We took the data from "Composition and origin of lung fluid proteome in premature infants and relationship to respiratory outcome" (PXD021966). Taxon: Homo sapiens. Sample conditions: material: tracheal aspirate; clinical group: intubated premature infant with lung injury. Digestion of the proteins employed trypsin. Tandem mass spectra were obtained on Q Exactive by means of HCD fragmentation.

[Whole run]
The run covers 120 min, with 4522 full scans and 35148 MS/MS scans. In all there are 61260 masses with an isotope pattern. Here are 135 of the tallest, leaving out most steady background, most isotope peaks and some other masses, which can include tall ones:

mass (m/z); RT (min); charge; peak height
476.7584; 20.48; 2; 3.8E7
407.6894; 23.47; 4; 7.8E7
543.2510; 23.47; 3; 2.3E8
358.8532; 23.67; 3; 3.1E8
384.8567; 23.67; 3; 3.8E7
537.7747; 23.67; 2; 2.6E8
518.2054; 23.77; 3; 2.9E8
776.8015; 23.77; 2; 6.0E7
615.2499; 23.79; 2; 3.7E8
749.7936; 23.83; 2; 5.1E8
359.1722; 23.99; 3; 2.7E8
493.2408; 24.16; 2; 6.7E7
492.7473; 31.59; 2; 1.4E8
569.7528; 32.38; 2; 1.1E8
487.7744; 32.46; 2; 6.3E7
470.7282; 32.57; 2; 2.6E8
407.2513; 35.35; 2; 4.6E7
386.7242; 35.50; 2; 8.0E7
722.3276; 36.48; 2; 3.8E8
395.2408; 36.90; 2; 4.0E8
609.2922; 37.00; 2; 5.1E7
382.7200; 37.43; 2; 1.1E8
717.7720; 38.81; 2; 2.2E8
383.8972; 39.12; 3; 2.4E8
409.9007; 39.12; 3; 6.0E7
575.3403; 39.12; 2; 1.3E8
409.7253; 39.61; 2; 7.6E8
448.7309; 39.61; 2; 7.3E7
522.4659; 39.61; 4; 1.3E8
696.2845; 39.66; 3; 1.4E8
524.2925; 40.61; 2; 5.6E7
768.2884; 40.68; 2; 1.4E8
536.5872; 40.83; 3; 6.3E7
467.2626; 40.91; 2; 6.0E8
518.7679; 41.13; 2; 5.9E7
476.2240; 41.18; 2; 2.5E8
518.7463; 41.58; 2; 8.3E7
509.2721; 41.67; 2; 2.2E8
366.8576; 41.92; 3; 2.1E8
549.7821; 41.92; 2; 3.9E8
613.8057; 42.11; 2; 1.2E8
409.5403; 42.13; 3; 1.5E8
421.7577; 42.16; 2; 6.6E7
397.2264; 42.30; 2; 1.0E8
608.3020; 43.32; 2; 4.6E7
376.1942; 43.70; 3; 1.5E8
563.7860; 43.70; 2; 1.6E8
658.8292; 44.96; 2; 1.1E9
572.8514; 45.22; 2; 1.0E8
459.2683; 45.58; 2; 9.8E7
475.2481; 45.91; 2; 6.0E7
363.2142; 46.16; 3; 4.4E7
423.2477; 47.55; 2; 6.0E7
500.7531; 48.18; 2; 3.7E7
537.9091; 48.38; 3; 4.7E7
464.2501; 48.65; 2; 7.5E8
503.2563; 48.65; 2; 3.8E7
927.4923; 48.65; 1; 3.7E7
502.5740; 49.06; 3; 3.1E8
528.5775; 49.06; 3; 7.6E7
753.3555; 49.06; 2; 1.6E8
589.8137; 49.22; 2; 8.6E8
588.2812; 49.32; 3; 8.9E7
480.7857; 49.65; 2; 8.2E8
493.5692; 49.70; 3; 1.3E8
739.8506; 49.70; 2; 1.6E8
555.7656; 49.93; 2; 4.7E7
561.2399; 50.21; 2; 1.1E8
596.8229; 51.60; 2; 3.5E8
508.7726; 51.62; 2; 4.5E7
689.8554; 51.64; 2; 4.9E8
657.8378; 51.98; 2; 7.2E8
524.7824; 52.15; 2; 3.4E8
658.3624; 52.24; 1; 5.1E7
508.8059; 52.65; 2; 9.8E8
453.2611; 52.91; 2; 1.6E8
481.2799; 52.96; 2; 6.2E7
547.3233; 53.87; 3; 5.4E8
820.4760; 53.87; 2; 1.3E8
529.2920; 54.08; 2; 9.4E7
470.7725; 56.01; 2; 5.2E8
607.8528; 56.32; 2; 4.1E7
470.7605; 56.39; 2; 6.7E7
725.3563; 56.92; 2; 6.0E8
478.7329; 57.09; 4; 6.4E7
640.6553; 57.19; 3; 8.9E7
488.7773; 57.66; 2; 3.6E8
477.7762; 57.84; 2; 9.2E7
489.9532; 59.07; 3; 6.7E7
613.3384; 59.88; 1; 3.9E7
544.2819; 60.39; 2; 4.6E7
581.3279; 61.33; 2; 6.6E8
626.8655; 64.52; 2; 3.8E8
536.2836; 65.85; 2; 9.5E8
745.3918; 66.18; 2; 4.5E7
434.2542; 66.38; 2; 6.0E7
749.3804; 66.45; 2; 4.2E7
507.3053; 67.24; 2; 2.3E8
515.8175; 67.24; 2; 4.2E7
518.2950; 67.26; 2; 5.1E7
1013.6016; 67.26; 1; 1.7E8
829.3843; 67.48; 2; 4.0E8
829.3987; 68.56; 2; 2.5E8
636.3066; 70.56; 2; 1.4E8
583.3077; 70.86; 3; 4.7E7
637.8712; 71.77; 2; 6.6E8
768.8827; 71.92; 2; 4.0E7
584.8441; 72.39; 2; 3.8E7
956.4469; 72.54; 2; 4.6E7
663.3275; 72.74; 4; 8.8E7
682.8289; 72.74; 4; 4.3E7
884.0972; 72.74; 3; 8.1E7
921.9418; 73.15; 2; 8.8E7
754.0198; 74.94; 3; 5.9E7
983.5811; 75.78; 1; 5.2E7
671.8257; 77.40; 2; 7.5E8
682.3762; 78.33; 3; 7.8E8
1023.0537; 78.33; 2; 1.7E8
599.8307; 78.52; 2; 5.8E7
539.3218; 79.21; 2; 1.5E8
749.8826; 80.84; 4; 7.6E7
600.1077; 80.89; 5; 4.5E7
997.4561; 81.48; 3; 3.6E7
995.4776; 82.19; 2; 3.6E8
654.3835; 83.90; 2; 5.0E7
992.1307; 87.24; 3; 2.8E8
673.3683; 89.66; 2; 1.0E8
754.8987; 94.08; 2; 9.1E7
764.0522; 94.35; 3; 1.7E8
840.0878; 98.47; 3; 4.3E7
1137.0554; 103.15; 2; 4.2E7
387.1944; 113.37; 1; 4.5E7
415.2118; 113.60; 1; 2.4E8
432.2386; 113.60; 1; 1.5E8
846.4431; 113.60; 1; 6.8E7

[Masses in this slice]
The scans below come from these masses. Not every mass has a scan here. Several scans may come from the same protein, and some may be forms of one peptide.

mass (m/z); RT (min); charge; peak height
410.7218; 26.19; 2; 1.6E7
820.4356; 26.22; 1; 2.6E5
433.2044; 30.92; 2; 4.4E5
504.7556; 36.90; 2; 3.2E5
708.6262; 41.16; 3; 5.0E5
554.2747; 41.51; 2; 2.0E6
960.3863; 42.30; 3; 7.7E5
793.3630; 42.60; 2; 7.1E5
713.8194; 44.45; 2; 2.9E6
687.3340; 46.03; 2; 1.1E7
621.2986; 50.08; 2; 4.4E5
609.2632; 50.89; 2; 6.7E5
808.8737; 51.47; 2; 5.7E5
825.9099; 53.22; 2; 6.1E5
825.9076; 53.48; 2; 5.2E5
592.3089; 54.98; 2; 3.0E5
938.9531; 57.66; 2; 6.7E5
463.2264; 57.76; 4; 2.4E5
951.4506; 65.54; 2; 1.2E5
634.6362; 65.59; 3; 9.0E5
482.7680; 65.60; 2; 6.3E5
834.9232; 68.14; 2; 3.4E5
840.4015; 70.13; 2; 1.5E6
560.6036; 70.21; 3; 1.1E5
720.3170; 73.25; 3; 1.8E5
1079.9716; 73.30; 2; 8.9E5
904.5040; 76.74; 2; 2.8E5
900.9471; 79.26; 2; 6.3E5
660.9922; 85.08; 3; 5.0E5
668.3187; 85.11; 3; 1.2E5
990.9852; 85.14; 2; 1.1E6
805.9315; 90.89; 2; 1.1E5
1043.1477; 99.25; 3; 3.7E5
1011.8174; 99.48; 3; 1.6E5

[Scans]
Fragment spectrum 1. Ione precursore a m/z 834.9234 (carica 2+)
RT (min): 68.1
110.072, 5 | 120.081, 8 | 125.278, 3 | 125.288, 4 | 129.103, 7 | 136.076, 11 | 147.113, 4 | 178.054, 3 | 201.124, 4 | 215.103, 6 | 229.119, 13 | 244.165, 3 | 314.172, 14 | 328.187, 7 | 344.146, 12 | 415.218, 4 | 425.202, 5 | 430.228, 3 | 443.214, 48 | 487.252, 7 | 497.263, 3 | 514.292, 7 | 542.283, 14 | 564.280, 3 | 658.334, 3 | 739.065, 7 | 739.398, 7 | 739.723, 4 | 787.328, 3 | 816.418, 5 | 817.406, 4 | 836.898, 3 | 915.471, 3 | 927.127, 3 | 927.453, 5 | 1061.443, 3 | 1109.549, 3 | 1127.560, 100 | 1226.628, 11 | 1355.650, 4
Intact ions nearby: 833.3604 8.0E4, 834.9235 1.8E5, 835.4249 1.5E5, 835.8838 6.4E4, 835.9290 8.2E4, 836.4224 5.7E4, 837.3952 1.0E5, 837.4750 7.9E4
Plausible peptides:
1) VDVEVPDVSLEGPEGK - 99%
Identified fragments: 129.103 (y1-H2O+), 147.113 (y1+), 201.124 (int(SL)), 215.103 (b2+), 229.119 (int(VE)), 314.172 (b3+), 328.187 (int(VEV)), 344.146 (int(DVE)), 415.218 (a4+), 425.202 (b4-H2O+), 430.228 (y4+), 443.214 (b4+), 487.252 (y5+), 514.292 (a5+), 542.283 (b5+), 564.280 (y11++), 816.418 (y8+), 915.471 (y9+), 1109.549 (y11-H2O+), 1127.560 (y11+), 1226.628 (y12+)

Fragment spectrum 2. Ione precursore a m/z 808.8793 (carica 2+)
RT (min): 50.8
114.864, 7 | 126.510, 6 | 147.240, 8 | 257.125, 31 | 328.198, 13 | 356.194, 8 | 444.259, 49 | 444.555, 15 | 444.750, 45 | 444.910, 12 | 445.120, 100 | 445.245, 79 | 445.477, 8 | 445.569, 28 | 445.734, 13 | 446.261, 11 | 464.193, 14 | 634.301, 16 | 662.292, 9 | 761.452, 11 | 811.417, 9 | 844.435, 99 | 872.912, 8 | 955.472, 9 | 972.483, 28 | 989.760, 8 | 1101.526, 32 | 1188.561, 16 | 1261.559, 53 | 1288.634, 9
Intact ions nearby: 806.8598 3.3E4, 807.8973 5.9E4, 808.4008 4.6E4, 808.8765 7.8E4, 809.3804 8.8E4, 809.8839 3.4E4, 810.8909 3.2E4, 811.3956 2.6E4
Plausible peptides:
1) AGGAVC[Carbamidomethyl]EQPLGLEC[Carbamidomethyl]R - 99%
Identified fragments: 257.125 (b4+), 328.198 (a5+), 356.194 (b5+), 464.193 (y3+), 634.301 (y5+), 844.435 (y7+), 955.472 (y8-NH3+), 972.483 (y8+), 1101.526 (y9+), 1261.559 (y10+)

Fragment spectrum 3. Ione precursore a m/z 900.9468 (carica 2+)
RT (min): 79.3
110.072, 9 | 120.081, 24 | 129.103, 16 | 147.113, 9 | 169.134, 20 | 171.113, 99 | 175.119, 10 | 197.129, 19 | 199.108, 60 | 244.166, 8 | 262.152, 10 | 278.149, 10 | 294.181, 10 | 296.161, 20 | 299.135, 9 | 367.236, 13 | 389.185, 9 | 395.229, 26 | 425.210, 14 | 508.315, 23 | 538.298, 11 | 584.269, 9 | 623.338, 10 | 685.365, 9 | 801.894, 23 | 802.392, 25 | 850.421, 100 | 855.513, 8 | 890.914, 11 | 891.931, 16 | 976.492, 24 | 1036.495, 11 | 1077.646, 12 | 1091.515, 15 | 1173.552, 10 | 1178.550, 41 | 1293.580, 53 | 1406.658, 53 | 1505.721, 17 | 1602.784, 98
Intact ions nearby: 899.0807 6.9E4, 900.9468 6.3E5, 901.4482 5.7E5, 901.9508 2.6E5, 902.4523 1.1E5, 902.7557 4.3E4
Plausible peptides:
1) TPPVLDSDGSFFLYSR - 99%
Identified fragments: 120.081 (imm F), 169.134 (int(PV-CO)), 171.113 (a2+), 175.119 (y1+), 197.129 (int(PV)), 199.108 (b2+), 262.152 (y2+), 278.149 (b3-H2O+), 294.181 (int(PPV)), 296.161 (b3+), 367.236 (a4+), 395.229 (b4+), 425.210 (y3+), 508.315 (b5+), 538.298 (y4+), 623.338 (b6+), 685.365 (y5+), 801.894 (y14++), 802.392 (y14++ 13C), 850.421 (y15++), 891.931 (precursor-H2O++), 976.492 (y8+), 1091.515 (y9+), 1178.550 (y10+), 1293.580 (y11+), 1406.658 (y12+), 1505.721 (y13+), 1602.784 (y14+)

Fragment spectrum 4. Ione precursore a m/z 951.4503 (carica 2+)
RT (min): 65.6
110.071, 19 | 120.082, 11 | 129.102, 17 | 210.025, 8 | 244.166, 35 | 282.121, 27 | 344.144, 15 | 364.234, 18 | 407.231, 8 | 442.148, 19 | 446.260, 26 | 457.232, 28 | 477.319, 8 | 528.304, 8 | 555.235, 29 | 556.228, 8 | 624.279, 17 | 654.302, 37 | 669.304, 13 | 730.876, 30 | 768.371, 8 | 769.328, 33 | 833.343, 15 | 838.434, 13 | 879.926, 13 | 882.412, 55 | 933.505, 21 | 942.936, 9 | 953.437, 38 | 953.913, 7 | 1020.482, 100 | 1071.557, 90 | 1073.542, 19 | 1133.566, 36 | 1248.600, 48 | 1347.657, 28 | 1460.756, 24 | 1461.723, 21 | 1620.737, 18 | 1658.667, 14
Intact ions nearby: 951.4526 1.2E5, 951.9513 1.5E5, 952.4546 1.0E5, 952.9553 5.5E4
Plausible peptides:
1) SGHC[Carbamidomethyl]LVDLPGLEGC[Carbamidomethyl]YPK - 99%
Identified fragments: 110.071 (imm H), 129.102 (y1-H2O+), 244.166 (y2+), 282.121 (b3+), 407.231 (y3+), 442.148 (b4+), 555.235 (b5+), 624.279 (y5+), 654.302 (b6+), 730.876 (y13++), 769.328 (b7+), 882.412 (b8+), 942.936 (precursor-NH3++), 1020.482 (y9+), 1133.566 (y10+), 1248.600 (y11+), 1347.657 (y12+), 1460.756 (y13+)

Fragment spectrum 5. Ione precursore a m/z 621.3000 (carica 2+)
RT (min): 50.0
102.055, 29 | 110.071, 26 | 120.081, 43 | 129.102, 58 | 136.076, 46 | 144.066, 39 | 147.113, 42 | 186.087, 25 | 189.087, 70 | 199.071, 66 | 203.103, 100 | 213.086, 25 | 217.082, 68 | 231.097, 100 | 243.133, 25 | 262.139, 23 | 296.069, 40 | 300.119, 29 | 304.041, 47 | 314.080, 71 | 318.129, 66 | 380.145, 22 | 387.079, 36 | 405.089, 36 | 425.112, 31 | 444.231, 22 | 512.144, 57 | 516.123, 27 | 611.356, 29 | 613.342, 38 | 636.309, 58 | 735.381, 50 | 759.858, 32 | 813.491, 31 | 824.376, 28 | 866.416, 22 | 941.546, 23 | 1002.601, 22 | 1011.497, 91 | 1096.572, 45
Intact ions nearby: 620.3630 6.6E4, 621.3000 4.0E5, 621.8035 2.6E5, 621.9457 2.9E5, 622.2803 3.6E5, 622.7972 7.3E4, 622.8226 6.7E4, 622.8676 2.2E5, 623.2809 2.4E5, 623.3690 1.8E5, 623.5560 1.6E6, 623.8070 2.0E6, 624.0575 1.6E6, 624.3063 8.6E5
Plausible peptides:
1) TEDSSSFLIDK - 90%
Identified fragments: 102.055 (imm E), 120.081 (imm F), 129.102 (y1-H2O+), 147.113 (y1+), 203.103 (a2+), 213.086 (b2-H2O+), 231.097 (b2+), 262.139 (y2+), 318.129 (a3+), 1011.497 (y9+)

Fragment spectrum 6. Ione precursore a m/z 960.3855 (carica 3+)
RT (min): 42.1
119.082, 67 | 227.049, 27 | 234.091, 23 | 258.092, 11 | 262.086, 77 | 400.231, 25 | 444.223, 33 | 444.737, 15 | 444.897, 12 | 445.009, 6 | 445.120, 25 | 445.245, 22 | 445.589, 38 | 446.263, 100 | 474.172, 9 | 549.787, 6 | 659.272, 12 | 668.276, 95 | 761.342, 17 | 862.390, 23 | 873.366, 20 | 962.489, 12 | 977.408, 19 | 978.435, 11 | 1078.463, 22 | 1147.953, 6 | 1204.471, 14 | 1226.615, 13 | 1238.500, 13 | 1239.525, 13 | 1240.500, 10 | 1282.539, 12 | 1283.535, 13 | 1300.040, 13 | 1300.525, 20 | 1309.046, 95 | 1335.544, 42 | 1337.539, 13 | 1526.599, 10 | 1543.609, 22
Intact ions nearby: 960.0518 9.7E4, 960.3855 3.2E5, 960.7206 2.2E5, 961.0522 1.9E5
Plausible peptides:
1) TC[Carbamidomethyl]PLNMQHQEC[Carbamidomethyl]GSPC[Carbamidomethyl]TDTC[Carbamidomethyl]SNPQR picked at isotope +1 - 85%
Identified fragments: 234.091 (a2+), 258.092 (int(C[Carbamidomethyl]P)), 262.086 (b2+), 400.231 (y3+), 659.272 (y11-H2O++), 668.276 (y11++), 761.342 (y6+), 862.390 (y7+), 977.408 (y8+), 1078.463 (y9+), 1238.500 (y10+), 1239.525 (b10+), 1300.040 (y22-H2O++), 1300.525 (y22-NH3++), 1309.046 (y22++), 1335.544 (y11+), 1526.599 (b13-NH3+), 1543.609 (b13+)

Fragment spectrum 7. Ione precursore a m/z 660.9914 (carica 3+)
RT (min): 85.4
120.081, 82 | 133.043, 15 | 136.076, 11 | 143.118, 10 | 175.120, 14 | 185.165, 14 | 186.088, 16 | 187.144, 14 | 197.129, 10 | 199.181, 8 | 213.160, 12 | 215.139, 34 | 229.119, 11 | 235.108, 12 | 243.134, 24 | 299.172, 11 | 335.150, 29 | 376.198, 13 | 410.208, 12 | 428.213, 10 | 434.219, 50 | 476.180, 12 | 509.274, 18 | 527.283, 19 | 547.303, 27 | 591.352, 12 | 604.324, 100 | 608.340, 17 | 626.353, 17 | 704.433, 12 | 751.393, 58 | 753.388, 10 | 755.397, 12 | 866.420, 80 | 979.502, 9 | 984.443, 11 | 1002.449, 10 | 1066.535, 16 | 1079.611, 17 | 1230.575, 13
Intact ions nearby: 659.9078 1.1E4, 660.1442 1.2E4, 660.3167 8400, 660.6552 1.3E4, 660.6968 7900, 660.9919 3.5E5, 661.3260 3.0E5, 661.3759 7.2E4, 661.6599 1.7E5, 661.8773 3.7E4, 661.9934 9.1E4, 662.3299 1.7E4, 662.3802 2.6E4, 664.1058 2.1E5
Plausible peptides:
1) ELGQVVEC[Carbamidomethyl]SLDFGLVC[Carbamidomethyl]R - 99%
Identified fragments: 120.081 (imm F), 133.043 (imm C(cam)), 175.120 (y1+), 185.165 (int(LV-CO)), 186.088 (int(GQ)), 213.160 (int(LV)), 215.139 (a2+), 229.119 (int(VE)), 243.134 (b2+), 299.172 (int(LGQ)), 335.150 (y2+), 376.198 (y6++), 410.208 (b4-H2O+), 428.213 (b4+), 434.219 (y3+), 476.180 (int(VEC[Carbamidomethyl]S)), 509.274 (b5-H2O+), 527.283 (b5+), 547.303 (y4+), 604.324 (y5+), 608.340 (b6-H2O+), 626.353 (b6+), 751.393 (y6+), 755.397 (b7+), 866.420 (y7+), 979.502 (y8+), 984.443 (b9-H2O+), 1002.449 (b9+), 1066.535 (y9+), 1230.575 (b11+)

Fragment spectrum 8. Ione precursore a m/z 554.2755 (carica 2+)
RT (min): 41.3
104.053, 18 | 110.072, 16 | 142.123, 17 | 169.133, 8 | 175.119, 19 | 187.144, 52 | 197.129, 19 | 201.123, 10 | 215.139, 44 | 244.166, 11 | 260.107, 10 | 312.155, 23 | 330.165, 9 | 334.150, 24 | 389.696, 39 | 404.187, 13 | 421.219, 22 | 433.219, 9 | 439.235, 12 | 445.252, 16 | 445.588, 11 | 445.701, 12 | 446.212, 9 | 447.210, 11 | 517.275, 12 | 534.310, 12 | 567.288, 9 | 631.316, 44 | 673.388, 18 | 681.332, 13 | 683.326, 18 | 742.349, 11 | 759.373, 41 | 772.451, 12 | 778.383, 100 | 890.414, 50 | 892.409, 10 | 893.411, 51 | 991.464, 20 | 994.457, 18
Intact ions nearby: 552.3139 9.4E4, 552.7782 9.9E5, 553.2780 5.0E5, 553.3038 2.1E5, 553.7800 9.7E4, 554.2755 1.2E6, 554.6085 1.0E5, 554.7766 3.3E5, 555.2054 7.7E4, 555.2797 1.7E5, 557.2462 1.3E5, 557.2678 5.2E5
Plausible peptides:
1) LTDPNSAFSR - 99%
Identified fragments: 175.119 (y1+), 187.144 (a2+), 197.129 (b2-H2O+), 215.139 (b2+), 312.155 (b3-H2O+), 330.165 (b3+), 389.696 (y7++), 447.210 (y8++), 567.288 (y5+), 681.332 (y6+), 778.383 (y7+), 893.411 (y8+), 994.457 (y9+)
Likely interfering peptide: ITMQNLNDR, charge 2, m/z 552.78; its peaks: 404.187 (y3+), 517.275 (y4+), 631.316 (y5+), 759.373 (y6+), 890.414 (y7+), 991.464 (y8+)

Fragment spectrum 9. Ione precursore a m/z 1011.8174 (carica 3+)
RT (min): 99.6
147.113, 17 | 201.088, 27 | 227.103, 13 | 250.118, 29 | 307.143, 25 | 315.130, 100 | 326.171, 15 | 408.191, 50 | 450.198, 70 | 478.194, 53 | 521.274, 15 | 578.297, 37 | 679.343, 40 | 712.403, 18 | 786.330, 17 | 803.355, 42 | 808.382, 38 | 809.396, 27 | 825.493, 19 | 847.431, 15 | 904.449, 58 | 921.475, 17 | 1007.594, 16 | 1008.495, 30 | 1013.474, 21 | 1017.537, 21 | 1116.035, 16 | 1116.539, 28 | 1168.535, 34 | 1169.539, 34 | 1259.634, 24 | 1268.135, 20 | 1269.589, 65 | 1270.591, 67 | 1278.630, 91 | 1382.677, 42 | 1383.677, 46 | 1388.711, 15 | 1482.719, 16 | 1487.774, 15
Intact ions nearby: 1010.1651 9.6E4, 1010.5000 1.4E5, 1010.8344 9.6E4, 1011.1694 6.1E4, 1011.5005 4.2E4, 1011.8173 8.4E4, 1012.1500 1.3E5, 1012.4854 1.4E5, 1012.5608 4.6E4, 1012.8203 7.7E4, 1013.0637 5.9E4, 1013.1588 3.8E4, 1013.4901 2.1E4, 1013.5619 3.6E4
Plausible peptides:
1) AENYPEVSIDQVGQVLTC[Carbamidomethyl]SLETGLTC[Carbamidomethyl]K + a sodium ion in place of a proton (+21.982 Da) (site open) - 90%
Identified fragments: 147.113 (y1+), 201.088 (b2+), 227.103 (int(PE)), 307.143 (y2+), 315.130 (b3+), 326.171 (int(PEV)), 408.191 (y3+), 450.198 (a4+), 478.194 (b4+), 521.274 (y4+), 578.297 (y5+), 679.343 (y6+), 786.330 (b7-NH3+), 803.355 (b7+), 808.382 (y7+), 904.449 (y8-NH3+), 921.475 (y8+), 1008.495 (y9+), 1116.035 (y20++), 1116.539 (y20++ 13C), 1168.535 (y10+), 1169.539 (y10+ 13C), 1269.589 (y11+), 1270.591 (y11+ 13C), 1278.630 (y23++), 1382.677 (y12+), 1383.677 (y12+ 13C)

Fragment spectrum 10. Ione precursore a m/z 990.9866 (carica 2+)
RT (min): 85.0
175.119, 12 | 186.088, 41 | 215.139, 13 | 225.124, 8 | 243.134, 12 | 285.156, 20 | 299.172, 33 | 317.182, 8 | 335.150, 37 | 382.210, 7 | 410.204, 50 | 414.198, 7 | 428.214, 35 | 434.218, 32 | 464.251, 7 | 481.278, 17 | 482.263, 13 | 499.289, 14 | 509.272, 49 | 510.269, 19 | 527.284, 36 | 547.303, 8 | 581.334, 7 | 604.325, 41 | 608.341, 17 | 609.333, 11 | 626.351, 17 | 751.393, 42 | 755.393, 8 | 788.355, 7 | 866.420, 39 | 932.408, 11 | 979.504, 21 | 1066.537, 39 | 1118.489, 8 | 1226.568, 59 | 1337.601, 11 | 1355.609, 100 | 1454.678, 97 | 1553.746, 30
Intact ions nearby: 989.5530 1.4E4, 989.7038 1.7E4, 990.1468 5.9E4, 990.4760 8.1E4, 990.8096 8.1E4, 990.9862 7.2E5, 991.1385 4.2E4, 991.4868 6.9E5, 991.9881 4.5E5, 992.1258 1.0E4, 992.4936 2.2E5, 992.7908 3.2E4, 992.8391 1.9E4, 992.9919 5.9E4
The same neutral mass as scan 7, at another charge and at about the same time. Recurring here: scan 7's y2+, y3+, y4+, y5+, y6+, y7+, y8+ and y9+.
Plausible peptides:
1) ELGQVVEC[Carbamidomethyl]SLDFGLVC[Carbamidomethyl]R - 99%
Identified fragments: 175.119 (y1+), 186.088 (int(GQ)), 215.139 (a2+), 225.124 (b2-H2O+), 243.134 (b2+), 285.156 (int(GQV)), 299.172 (int(LGQ)), 335.150 (y2+), 410.204 (b4-H2O+), 428.214 (b4+), 434.218 (y3+), 499.289 (a5+), 509.272 (b5-H2O+), 527.284 (b5+), 547.303 (y4+), 604.325 (y5+), 608.341 (b6-H2O+), 626.351 (b6+), 751.393 (y6+), 755.393 (b7+), 866.420 (y7+), 979.504 (y8+), 1066.537 (y9+), 1226.568 (y10+), 1337.601 (y11-H2O+), 1355.609 (y11+), 1454.678 (y12+), 1553.746 (y13+)

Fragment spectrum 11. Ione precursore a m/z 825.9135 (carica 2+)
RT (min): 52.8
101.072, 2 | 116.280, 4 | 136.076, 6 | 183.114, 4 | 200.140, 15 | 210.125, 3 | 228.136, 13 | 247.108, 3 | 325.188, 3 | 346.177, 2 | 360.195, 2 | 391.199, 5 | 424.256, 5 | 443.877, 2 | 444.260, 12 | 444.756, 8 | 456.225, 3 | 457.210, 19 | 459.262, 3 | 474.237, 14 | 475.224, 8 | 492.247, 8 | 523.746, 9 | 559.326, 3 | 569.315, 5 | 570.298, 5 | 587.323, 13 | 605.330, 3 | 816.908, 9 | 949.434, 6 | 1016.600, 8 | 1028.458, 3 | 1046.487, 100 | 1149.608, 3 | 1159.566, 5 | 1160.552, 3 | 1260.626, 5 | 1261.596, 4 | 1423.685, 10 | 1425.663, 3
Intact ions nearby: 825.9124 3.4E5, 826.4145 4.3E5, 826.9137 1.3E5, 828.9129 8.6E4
Plausible peptides:
1) QVYTLPPSQEEMTK - 90%
Identified fragments: 101.072 (a1+), 136.076 (imm Y), 200.140 (a2+), 210.125 (b2-H2O+), 228.136 (b2+), 391.199 (b3+), 474.237 (b4-H2O+), 475.224 (y8++), 492.247 (b4+), 523.746 (y9++), 587.323 (b5-H2O+), 605.330 (b5+), 816.908 (precursor-H2O++), 949.434 (y8+), 1046.487 (y9+), 1159.566 (y10+), 1260.626 (y11+), 1423.685 (y12+)

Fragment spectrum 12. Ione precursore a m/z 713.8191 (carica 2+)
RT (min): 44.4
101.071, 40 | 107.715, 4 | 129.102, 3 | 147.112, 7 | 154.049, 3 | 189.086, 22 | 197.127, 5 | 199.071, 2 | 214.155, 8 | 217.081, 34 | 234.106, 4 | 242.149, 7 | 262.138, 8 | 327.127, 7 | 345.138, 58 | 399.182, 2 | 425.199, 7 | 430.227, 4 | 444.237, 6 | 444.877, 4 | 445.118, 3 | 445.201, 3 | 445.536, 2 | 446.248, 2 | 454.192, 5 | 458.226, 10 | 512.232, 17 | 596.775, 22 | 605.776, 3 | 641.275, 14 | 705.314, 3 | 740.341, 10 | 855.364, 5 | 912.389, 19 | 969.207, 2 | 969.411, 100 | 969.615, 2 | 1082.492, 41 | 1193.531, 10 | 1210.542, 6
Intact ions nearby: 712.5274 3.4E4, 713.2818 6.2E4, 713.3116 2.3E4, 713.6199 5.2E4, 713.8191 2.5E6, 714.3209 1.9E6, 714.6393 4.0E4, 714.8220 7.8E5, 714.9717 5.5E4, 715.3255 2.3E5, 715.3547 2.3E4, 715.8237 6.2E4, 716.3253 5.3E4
Plausible peptides:
1) SEQLGGDVESYDK - 99%
Identified fragments: 101.071 (imm Q), 129.102 (y1-H2O+), 147.112 (y1+), 189.086 (a2+), 199.071 (b2-H2O+), 214.155 (int(QL-CO)), 217.081 (b2+), 242.149 (int(QL)), 262.138 (y2+), 327.127 (b3-H2O+), 345.138 (b3+), 425.199 (y3+), 430.227 (a4+), 458.226 (b4+), 512.232 (y4+), 596.775 (y11-H2O++), 605.776 (y11++), 641.275 (y5+), 740.341 (y6+), 855.364 (y7+), 912.389 (y8+), 969.411 (y9+), 1082.492 (y10+), 1193.531 (y11-NH3+), 1210.542 (y11+)

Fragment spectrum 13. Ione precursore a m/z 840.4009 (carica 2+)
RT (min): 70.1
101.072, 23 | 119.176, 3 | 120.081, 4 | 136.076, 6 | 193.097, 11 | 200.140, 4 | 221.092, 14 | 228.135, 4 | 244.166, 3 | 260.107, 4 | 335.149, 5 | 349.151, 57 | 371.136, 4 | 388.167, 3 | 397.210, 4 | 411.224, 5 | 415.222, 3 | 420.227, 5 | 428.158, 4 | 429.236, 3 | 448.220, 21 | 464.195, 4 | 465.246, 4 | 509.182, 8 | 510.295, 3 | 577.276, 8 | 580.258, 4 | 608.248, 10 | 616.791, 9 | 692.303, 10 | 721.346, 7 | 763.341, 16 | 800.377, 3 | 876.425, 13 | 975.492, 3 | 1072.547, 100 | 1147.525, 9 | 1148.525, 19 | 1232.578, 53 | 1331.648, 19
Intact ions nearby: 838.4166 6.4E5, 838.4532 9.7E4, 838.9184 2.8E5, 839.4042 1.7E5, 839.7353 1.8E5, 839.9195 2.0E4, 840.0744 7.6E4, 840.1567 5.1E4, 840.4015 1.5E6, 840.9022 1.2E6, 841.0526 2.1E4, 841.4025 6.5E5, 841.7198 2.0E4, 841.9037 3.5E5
Plausible peptides:
1) GYQVC[Carbamidomethyl]PVLADIEC[Carbamidomethyl]R - 99%
Identified fragments: 101.072 (imm Q), 136.076 (imm Y), 193.097 (a2+), 200.140 (int(QV-CO)), 221.092 (b2+), 228.135 (int(QV)), 260.107 (int(VC[Carbamidomethyl])), 335.149 (y2+), 349.151 (b3+), 388.167 (int(QVC[Carbamidomethyl])), 420.227 (a4+), 448.220 (b4+), 464.195 (y3+), 577.276 (y4+), 580.258 (a5+), 608.248 (b5+), 616.791 (y10++), 692.303 (y5+), 721.346 (y12-H2O++), 763.341 (y6+), 876.425 (y7+), 975.492 (y8+), 1072.547 (y9+), 1232.578 (y10+), 1331.648 (y11+)

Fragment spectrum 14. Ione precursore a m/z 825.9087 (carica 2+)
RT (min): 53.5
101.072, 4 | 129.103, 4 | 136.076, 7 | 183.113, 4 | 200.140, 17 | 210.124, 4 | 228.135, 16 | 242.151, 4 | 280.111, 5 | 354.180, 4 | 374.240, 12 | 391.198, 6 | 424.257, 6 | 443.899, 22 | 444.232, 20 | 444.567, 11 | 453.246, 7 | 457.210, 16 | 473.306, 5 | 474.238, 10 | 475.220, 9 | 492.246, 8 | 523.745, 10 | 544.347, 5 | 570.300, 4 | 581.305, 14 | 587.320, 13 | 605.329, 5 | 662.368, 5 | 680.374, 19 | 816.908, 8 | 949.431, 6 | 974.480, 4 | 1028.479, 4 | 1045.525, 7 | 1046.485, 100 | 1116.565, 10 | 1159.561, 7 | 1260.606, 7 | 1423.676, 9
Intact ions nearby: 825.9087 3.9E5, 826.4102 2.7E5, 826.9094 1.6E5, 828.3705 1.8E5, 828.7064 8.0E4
The same precursor as scan 11. The peaks in common include scan 11's b5+, y8+, y8++, y9+, y9++, y10+, y11+ and y12+.
Plausible peptides:
1) QVYTLPPSQEEMTK - 90%
Identified fragments: 101.072 (a1+), 129.103 (y1-H2O+), 136.076 (imm Y), 200.140 (a2+), 210.124 (b2-H2O+), 228.135 (b2+), 391.198 (b3+), 474.238 (b4-H2O+), 475.220 (y8++), 492.246 (b4+), 523.745 (y9++), 587.320 (b5-H2O+), 605.329 (b5+), 816.908 (precursor-H2O++), 949.431 (y8+), 1028.479 (y9-H2O+), 1046.485 (y9+), 1159.561 (y10+), 1260.606 (y11+), 1423.676 (y12+)

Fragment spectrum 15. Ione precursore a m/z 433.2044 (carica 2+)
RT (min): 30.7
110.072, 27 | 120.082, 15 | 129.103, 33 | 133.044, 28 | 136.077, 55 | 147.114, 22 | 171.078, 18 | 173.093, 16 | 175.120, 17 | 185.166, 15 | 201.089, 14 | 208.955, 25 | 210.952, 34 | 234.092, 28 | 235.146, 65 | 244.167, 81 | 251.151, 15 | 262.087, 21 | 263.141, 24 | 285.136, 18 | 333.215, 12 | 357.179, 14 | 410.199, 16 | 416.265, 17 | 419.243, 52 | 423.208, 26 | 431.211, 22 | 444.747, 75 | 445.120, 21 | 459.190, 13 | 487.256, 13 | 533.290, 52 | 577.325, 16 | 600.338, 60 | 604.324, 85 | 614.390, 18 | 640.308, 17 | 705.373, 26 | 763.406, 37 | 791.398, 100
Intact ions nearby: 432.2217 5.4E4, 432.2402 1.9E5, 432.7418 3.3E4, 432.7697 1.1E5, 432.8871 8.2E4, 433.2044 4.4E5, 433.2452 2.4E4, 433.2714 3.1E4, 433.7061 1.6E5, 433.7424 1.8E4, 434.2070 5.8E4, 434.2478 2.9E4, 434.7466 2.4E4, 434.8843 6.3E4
Plausible peptides:
1) C[Carbamidomethyl]TANPFR - 98%
Identified fragments: 120.082 (imm F), 133.044 (a1+), 175.120 (y1+), 234.092 (a2+), 262.087 (b2+), 419.243 (y3+), 533.290 (y4+), 604.324 (y5+), 705.373 (y6+)

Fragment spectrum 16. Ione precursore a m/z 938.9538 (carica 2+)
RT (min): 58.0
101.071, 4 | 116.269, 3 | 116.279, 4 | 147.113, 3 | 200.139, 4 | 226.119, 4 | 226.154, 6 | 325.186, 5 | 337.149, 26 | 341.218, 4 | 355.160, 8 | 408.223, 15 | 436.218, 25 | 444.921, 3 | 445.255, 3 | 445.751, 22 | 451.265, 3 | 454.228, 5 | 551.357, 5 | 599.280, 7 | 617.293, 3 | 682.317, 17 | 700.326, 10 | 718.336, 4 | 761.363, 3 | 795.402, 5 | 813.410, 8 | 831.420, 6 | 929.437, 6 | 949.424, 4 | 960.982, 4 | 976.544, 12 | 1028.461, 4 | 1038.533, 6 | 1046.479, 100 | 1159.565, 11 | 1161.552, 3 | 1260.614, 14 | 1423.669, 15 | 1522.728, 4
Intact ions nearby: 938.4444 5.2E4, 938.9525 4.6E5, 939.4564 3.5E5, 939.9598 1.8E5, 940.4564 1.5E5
Relative to scan 11, the neutral mass is about 226.08 Da heavier. Recurring here: that scan's y8+, y9+, y10+, y11+ and y12+. Shifted by that mass: scan 11's b3+ to 617.293 (b5+ here), b4+ to 718.336 (b6+ here), b5+ to 831.420 (b7+ here).
Plausible peptides:
1) EPQVYTLPPSQEEMTK - 90%
Identified fragments: 101.071 (imm Q), 147.113 (y1+), 226.119 (int(PQ)), 325.186 (int(PQV)), 337.149 (b3-H2O+), 355.160 (b3+), 436.218 (b4-H2O+), 454.228 (b4+), 599.280 (b5-H2O+), 617.293 (b5+), 700.326 (b6-H2O+), 718.336 (b6+), 813.410 (b7-H2O+), 831.420 (b7+), 949.424 (y8+), 1028.461 (y9-H2O+), 1046.479 (y9+), 1159.565 (y10+), 1260.614 (y11+), 1423.669 (y12+), 1522.728 (y13+)

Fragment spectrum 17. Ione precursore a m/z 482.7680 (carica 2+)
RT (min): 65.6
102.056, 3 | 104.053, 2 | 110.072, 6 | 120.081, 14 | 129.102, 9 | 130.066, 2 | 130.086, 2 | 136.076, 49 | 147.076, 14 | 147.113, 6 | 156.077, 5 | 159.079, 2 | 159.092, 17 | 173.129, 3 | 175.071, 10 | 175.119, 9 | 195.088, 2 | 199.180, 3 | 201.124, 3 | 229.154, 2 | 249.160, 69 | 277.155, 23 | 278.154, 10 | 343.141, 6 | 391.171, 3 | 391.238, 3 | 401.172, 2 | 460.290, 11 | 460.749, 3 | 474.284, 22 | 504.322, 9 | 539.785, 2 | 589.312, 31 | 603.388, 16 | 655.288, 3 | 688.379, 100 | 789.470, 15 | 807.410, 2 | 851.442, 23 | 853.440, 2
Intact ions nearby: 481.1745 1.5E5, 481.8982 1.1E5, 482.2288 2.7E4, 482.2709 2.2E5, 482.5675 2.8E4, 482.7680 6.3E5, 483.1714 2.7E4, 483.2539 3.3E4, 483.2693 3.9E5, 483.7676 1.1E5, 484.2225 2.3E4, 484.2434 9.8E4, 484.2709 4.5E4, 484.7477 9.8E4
Plausible peptides:
1) LYVDWIR - 99%
Identified fragments: 136.076 (imm Y), 159.092 (imm W), 175.119 (y1+), 249.160 (a2+), 277.155 (b2+), 474.284 (y3+), 589.312 (y4+), 688.379 (y5+), 851.442 (y6+)

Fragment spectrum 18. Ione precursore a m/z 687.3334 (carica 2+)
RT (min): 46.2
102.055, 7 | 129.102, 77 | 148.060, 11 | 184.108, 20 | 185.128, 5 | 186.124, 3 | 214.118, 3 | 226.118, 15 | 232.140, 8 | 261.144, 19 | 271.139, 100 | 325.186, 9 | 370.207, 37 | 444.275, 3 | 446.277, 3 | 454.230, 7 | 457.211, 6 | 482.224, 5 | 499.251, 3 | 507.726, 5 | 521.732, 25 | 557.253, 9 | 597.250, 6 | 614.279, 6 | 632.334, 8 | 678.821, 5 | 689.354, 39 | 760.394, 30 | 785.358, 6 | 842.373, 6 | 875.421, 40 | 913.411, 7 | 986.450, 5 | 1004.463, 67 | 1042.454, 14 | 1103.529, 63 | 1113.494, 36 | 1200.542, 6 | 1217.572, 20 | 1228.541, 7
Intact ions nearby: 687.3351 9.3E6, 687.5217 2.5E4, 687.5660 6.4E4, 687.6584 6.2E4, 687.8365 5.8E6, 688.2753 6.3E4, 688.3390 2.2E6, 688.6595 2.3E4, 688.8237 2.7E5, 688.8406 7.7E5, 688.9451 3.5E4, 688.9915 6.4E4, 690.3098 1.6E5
Plausible peptides: no reliable match

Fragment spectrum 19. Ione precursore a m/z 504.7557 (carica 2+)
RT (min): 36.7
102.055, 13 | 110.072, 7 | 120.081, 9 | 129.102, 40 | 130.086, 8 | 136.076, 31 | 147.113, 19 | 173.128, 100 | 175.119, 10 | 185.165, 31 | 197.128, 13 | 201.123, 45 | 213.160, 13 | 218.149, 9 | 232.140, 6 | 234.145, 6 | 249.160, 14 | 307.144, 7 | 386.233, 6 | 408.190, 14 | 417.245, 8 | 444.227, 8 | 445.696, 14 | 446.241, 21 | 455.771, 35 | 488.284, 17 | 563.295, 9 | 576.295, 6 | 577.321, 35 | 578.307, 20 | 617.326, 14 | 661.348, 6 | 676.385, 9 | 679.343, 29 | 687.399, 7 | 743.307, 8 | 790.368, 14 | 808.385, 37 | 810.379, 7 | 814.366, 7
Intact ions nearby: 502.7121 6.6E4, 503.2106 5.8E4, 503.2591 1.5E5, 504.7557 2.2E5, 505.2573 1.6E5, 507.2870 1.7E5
Against scan 9, the neutral mass is about 2024.93 Da lighter. Shared peaks include scan 9's y1+, y2+, y3+, y6+ and y7+.
Plausible peptides:
1) SLETGLTC[Carbamidomethyl]K - 99%
Identified fragments: 102.055 (imm E), 129.102 (y1-H2O+), 130.086 (y1-NH3+), 147.113 (y1+), 173.128 (a2+), 201.123 (b2+), 307.144 (y2+), 408.190 (y3+), 679.343 (y6+), 790.368 (y7-H2O+), 808.385 (y7+)

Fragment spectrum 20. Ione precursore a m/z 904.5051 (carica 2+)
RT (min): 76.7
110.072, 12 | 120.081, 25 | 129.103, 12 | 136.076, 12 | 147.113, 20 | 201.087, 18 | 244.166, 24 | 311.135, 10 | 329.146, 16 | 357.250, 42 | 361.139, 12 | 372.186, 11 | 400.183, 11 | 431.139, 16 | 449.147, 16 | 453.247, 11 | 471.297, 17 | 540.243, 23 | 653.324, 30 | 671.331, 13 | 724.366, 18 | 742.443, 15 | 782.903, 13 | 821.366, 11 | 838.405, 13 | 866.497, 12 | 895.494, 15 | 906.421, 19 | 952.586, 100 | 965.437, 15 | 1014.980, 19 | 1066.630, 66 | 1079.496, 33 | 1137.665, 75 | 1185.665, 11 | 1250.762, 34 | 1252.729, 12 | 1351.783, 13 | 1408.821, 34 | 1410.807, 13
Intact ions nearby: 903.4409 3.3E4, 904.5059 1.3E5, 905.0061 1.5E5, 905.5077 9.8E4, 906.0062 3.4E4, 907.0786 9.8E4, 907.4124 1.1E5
Plausible peptides:
1) ISMPEIDLNLKGSKLK plus a sodium ion in place of a proton (+21.982 Da), site not determined - 35%
Identified fragments: 129.103 (y1-H2O+), 147.113 (y1+), 540.243 (b5-H2O+), 653.324 (b6-H2O+), 671.331 (b6+), 895.494 (precursor-H2O++), 1137.665 (y10+), 1250.762 (y11+)

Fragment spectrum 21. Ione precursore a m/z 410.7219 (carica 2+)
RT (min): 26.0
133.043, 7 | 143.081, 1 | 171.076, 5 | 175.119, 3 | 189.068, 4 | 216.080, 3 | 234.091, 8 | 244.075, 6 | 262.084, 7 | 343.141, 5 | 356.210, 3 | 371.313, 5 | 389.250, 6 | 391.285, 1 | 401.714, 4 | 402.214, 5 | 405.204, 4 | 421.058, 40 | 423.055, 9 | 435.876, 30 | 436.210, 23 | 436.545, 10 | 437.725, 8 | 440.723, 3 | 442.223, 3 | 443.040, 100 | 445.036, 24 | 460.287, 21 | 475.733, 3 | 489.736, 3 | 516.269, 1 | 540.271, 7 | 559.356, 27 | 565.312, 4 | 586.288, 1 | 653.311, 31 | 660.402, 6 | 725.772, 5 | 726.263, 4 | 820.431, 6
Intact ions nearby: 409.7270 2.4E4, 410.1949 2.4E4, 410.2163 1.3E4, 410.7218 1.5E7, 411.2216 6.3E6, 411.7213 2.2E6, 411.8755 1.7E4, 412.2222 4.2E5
Plausible peptides:
1) M[Oxidation]NVALTR - 99%
Identified fragments: 175.119 (y1+), 234.091 (a2+), 244.075 (b2-H2O+), 262.084 (b2+), 343.141 (b3-H2O+), 389.250 (y3+), 401.714 (precursor-H2O++), 460.287 (y4+), 559.356 (y5+), 820.431 (precursor+)

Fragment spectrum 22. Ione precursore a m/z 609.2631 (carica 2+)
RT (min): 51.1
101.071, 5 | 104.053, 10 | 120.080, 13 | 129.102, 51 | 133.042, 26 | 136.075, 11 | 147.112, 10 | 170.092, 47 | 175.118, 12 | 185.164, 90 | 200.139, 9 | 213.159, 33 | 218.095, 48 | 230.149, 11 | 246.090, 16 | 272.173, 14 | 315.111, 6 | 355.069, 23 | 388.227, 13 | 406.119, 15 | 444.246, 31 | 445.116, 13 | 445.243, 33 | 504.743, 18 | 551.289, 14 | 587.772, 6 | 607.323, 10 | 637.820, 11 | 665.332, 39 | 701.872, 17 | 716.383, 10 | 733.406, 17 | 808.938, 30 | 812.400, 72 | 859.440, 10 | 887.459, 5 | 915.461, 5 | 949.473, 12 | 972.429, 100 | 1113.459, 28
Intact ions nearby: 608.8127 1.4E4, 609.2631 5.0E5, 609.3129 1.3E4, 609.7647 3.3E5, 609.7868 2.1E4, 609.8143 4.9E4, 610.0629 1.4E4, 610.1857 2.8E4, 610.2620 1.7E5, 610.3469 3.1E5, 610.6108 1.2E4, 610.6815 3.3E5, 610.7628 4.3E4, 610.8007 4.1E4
Plausible peptides:
1) NMC[Carbamidomethyl]FNYNVR - 99%
Identified fragments: 104.053 (imm M), 120.080 (imm F), 133.042 (imm C(cam)), 136.075 (imm Y), 175.118 (y1+), 218.095 (a2+), 246.090 (b2+), 388.227 (y3+), 406.119 (b3+), 551.289 (y4+), 665.332 (y5+), 812.400 (y6+), 972.429 (y7+)

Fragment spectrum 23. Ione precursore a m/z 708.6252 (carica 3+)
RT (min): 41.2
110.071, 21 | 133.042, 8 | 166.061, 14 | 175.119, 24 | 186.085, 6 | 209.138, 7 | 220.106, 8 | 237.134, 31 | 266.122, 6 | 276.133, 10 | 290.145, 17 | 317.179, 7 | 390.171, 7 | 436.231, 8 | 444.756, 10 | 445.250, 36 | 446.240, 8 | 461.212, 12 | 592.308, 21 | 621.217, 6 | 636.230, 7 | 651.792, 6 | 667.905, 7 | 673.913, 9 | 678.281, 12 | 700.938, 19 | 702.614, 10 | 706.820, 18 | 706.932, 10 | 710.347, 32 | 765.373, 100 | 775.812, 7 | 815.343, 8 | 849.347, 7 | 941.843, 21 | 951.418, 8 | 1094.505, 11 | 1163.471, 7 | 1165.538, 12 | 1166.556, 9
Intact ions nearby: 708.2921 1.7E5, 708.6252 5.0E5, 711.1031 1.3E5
Plausible peptides:
1) AGC[Carbamidomethyl]HFYAVC[Carbamidomethyl]NQHC[Carbamidomethyl]DIDR picked at isotope +1 - 45%
2) AGC[Carbamidomethyl]HFYAVC[Carbamidomethyl]N[Deamidated]QHC[Carbamidomethyl]DIDR - 10%
The 1 Da shift has two readings: isotope or deamidation.
Identified fragments for the leading candidate: 110.071 (imm H), 133.042 (imm C(cam)), 175.119 (y1+), 290.145 (y2+), 678.281 (y5+), 702.614 (precursor-NH3+++), 815.343 (y6+), 849.347 (y13++)

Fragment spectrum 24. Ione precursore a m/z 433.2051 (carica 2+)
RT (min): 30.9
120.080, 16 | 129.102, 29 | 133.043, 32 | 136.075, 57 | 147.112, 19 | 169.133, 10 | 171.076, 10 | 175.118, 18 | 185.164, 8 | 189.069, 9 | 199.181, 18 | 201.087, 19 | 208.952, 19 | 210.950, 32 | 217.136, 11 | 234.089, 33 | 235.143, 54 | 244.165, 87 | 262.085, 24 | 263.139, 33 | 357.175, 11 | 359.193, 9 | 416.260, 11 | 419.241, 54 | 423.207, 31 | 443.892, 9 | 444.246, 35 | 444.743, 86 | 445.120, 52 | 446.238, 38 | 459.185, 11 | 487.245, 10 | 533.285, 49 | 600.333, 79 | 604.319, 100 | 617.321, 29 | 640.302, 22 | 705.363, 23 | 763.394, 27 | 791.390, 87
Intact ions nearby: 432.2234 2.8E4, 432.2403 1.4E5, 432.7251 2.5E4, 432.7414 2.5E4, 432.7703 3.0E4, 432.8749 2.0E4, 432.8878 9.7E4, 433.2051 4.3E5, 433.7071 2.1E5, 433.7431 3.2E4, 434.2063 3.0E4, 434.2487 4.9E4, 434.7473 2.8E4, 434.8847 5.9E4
Same precursor as scan 15 and at about the same time. Recurring here: that scan's b2+, y1+, y3+, y4+, y5+ and y6+.
Plausible peptides:
1) C[Carbamidomethyl]TANPFR - 99%
Identified fragments: 120.080 (imm F), 133.043 (a1+), 175.118 (y1+), 234.089 (a2+), 262.085 (b2+), 419.241 (y3+), 533.285 (y4+), 604.319 (y5+), 705.363 (y6+)

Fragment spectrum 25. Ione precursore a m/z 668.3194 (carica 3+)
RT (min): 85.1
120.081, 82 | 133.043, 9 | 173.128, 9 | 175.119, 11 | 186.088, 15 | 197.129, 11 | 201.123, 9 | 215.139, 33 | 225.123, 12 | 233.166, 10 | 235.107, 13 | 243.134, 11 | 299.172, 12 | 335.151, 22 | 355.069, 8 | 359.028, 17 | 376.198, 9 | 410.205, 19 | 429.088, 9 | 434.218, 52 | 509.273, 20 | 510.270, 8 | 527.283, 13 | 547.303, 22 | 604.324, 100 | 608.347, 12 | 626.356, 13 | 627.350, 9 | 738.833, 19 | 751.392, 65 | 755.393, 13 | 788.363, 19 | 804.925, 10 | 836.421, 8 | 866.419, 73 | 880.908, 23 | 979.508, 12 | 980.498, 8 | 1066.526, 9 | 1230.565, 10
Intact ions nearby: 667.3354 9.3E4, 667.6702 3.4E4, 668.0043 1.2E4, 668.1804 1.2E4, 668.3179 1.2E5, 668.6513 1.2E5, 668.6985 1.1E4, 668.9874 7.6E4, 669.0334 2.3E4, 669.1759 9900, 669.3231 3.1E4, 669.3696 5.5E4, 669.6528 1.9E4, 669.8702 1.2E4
Plausible peptides: no confident match

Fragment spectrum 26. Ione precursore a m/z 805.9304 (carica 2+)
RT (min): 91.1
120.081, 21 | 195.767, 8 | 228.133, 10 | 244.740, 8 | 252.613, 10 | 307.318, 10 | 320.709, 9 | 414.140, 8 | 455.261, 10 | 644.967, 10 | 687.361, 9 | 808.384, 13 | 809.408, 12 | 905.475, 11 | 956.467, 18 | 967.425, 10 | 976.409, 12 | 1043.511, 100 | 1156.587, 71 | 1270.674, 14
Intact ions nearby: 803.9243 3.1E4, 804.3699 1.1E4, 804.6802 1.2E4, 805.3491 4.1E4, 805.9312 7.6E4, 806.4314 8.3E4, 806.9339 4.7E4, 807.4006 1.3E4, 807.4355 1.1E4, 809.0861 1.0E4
Plausible peptides:
1) AGVNLLSFAYDLEAK - 90%
Identified fragments: 120.081 (imm F), 228.133 (b3+), 455.261 (b5+), 809.408 (y7+), 956.467 (y8+), 1043.511 (y9+), 1156.587 (y10+)

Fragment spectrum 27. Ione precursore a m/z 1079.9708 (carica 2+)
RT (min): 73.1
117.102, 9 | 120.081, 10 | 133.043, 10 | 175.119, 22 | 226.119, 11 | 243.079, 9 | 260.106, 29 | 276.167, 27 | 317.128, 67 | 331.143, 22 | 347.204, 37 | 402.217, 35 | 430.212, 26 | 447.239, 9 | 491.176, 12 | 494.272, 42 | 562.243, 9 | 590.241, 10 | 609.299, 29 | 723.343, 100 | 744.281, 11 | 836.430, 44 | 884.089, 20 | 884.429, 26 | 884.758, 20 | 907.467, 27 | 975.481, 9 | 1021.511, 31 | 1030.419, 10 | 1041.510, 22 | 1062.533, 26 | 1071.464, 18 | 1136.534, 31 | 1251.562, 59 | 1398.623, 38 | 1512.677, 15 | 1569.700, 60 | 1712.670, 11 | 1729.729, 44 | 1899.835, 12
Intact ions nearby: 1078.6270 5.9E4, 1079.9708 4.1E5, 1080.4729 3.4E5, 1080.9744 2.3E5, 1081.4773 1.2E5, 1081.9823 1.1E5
Plausible peptides:
1) VC[Carbamidomethyl]GLC[Carbamidomethyl]GNFDDNAINDFATR - 99%
Identified fragments: 120.081 (imm F), 133.043 (imm C(cam)), 175.119 (y1+), 260.106 (b2+), 276.167 (y2+), 317.128 (b3+), 331.143 (int(C[Carbamidomethyl]GL)), 347.204 (y3+), 402.217 (a4+), 430.212 (b4+), 491.176 (int(C[Carbamidomethyl]GLC[Carbamidomethyl])), 494.272 (y4+), 590.241 (b5+), 609.299 (y5+), 723.343 (y6+), 744.281 (b7-NH3+), 836.430 (y7+), 907.467 (y8+), 1021.511 (y9+), 1071.464 (precursor-NH3++), 1136.534 (y10+), 1251.562 (y11+), 1398.623 (y12+), 1512.677 (y13+), 1569.700 (y14+), 1729.729 (y15+), 1899.835 (y17+)

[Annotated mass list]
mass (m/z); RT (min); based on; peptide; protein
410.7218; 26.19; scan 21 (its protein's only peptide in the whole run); M[Oxidation]NVALTR; ZGRF1 (rests on one peptide)
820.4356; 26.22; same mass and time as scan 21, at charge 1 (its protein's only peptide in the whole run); M[Oxidation]NVALTR; ZGRF1 (rests on one peptide)
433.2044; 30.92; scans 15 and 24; C[Carbamidomethyl]TANPFR; MUC5B (or a close relative)
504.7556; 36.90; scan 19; SLETGLTC[Carbamidomethyl]K; MUC5B
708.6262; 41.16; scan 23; AGC[Carbamidomethyl]HFYAVC[Carbamidomethyl]NQHC[Carbamidomethyl]DIDR picked at isotope +1 (only a guess); MUC5B, if the peptide is right
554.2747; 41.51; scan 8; LTDPNSAFSR; MUC5B
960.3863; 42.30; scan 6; TC[Carbamidomethyl]PLNMQHQEC[Carbamidomethyl]GSPC[Carbamidomethyl]TDTC[Carbamidomethyl]SNPQR picked at isotope +1; MUC5B
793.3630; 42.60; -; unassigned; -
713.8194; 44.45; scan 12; SEQLGGDVESYDK; MUC5B
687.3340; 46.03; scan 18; unassigned; -
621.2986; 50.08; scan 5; TEDSSSFLIDK; SERPINA7
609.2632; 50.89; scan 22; NMC[Carbamidomethyl]FNYNVR; MUC5B
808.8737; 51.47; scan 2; AGGAVC[Carbamidomethyl]EQPLGLEC[Carbamidomethyl]R; MUC5B
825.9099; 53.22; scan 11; QVYTLPPSQEEMTK; IGHG4
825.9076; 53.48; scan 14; QVYTLPPSQEEMTK; IGHG4
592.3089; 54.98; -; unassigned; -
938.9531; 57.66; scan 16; EPQVYTLPPSQEEMTK; IGHG4
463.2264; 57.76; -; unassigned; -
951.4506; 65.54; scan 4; SGHC[Carbamidomethyl]LVDLPGLEGC[Carbamidomethyl]YPK; MUC5B
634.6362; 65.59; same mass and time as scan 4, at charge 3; SGHC[Carbamidomethyl]LVDLPGLEGC[Carbamidomethyl]YPK; MUC5B
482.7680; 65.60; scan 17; LYVDWIR; PRTN3
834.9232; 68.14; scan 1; VDVEVPDVSLEGPEGK; AHNAK
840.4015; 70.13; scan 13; GYQVC[Carbamidomethyl]PVLADIEC[Carbamidomethyl]R; MUC5B
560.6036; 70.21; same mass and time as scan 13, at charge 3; GYQVC[Carbamidomethyl]PVLADIEC[Carbamidomethyl]R; MUC5B
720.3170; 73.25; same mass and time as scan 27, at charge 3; VC[Carbamidomethyl]GLC[Carbamidomethyl]GNFDDNAINDFATR; MUC5B
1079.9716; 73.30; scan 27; VC[Carbamidomethyl]GLC[Carbamidomethyl]GNFDDNAINDFATR; MUC5B
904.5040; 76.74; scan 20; ISMPEIDLNLKGSKLK plus a sodium ion in place of a proton (+21.982 Da), site not determined (only a guess); AHNAK, if the peptide is right
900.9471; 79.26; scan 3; TPPVLDSDGSFFLYSR; IGHG4
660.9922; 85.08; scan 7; ELGQVVEC[Carbamidomethyl]SLDFGLVC[Carbamidomethyl]R; MUC5B
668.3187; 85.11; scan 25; unassigned; -
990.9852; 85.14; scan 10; ELGQVVEC[Carbamidomethyl]SLDFGLVC[Carbamidomethyl]R; MUC5B
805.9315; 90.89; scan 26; AGVNLLSFAYDLEAK; PROM1
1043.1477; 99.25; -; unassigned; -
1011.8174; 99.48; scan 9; AENYPEVSIDQVGQVLTC[Carbamidomethyl]SLETGLTC[Carbamidomethyl]K with a sodium ion in place of a proton (+21.982 Da) (unlocalised); MUC5B

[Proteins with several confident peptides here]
- Scans 2, 4, 6, 7, 8, 9, 10, 12, 13, 15, 19, 22, 24 and 27: 12 peptides of Mucin-5B (MUC5B, Q9HC84). These scans cover residues 328-351, 625-634, 1022-1040, 1071-1077, 1183-1199, 1368-1381, 1520-1532, 1832-1858, 1867-1875, 2347-2361 and 2372-2388 of its 5762 residues. 1 of the peptides could also come from a close relative. Scan 23 may belong here too.
- Scans 3, 11, 14 and 16: 3 peptides of Immunoglobulin heavy constant gamma 4 (IGHG4, P01861). These scans cover residues 225-240 and 274-289 of its 396 residues.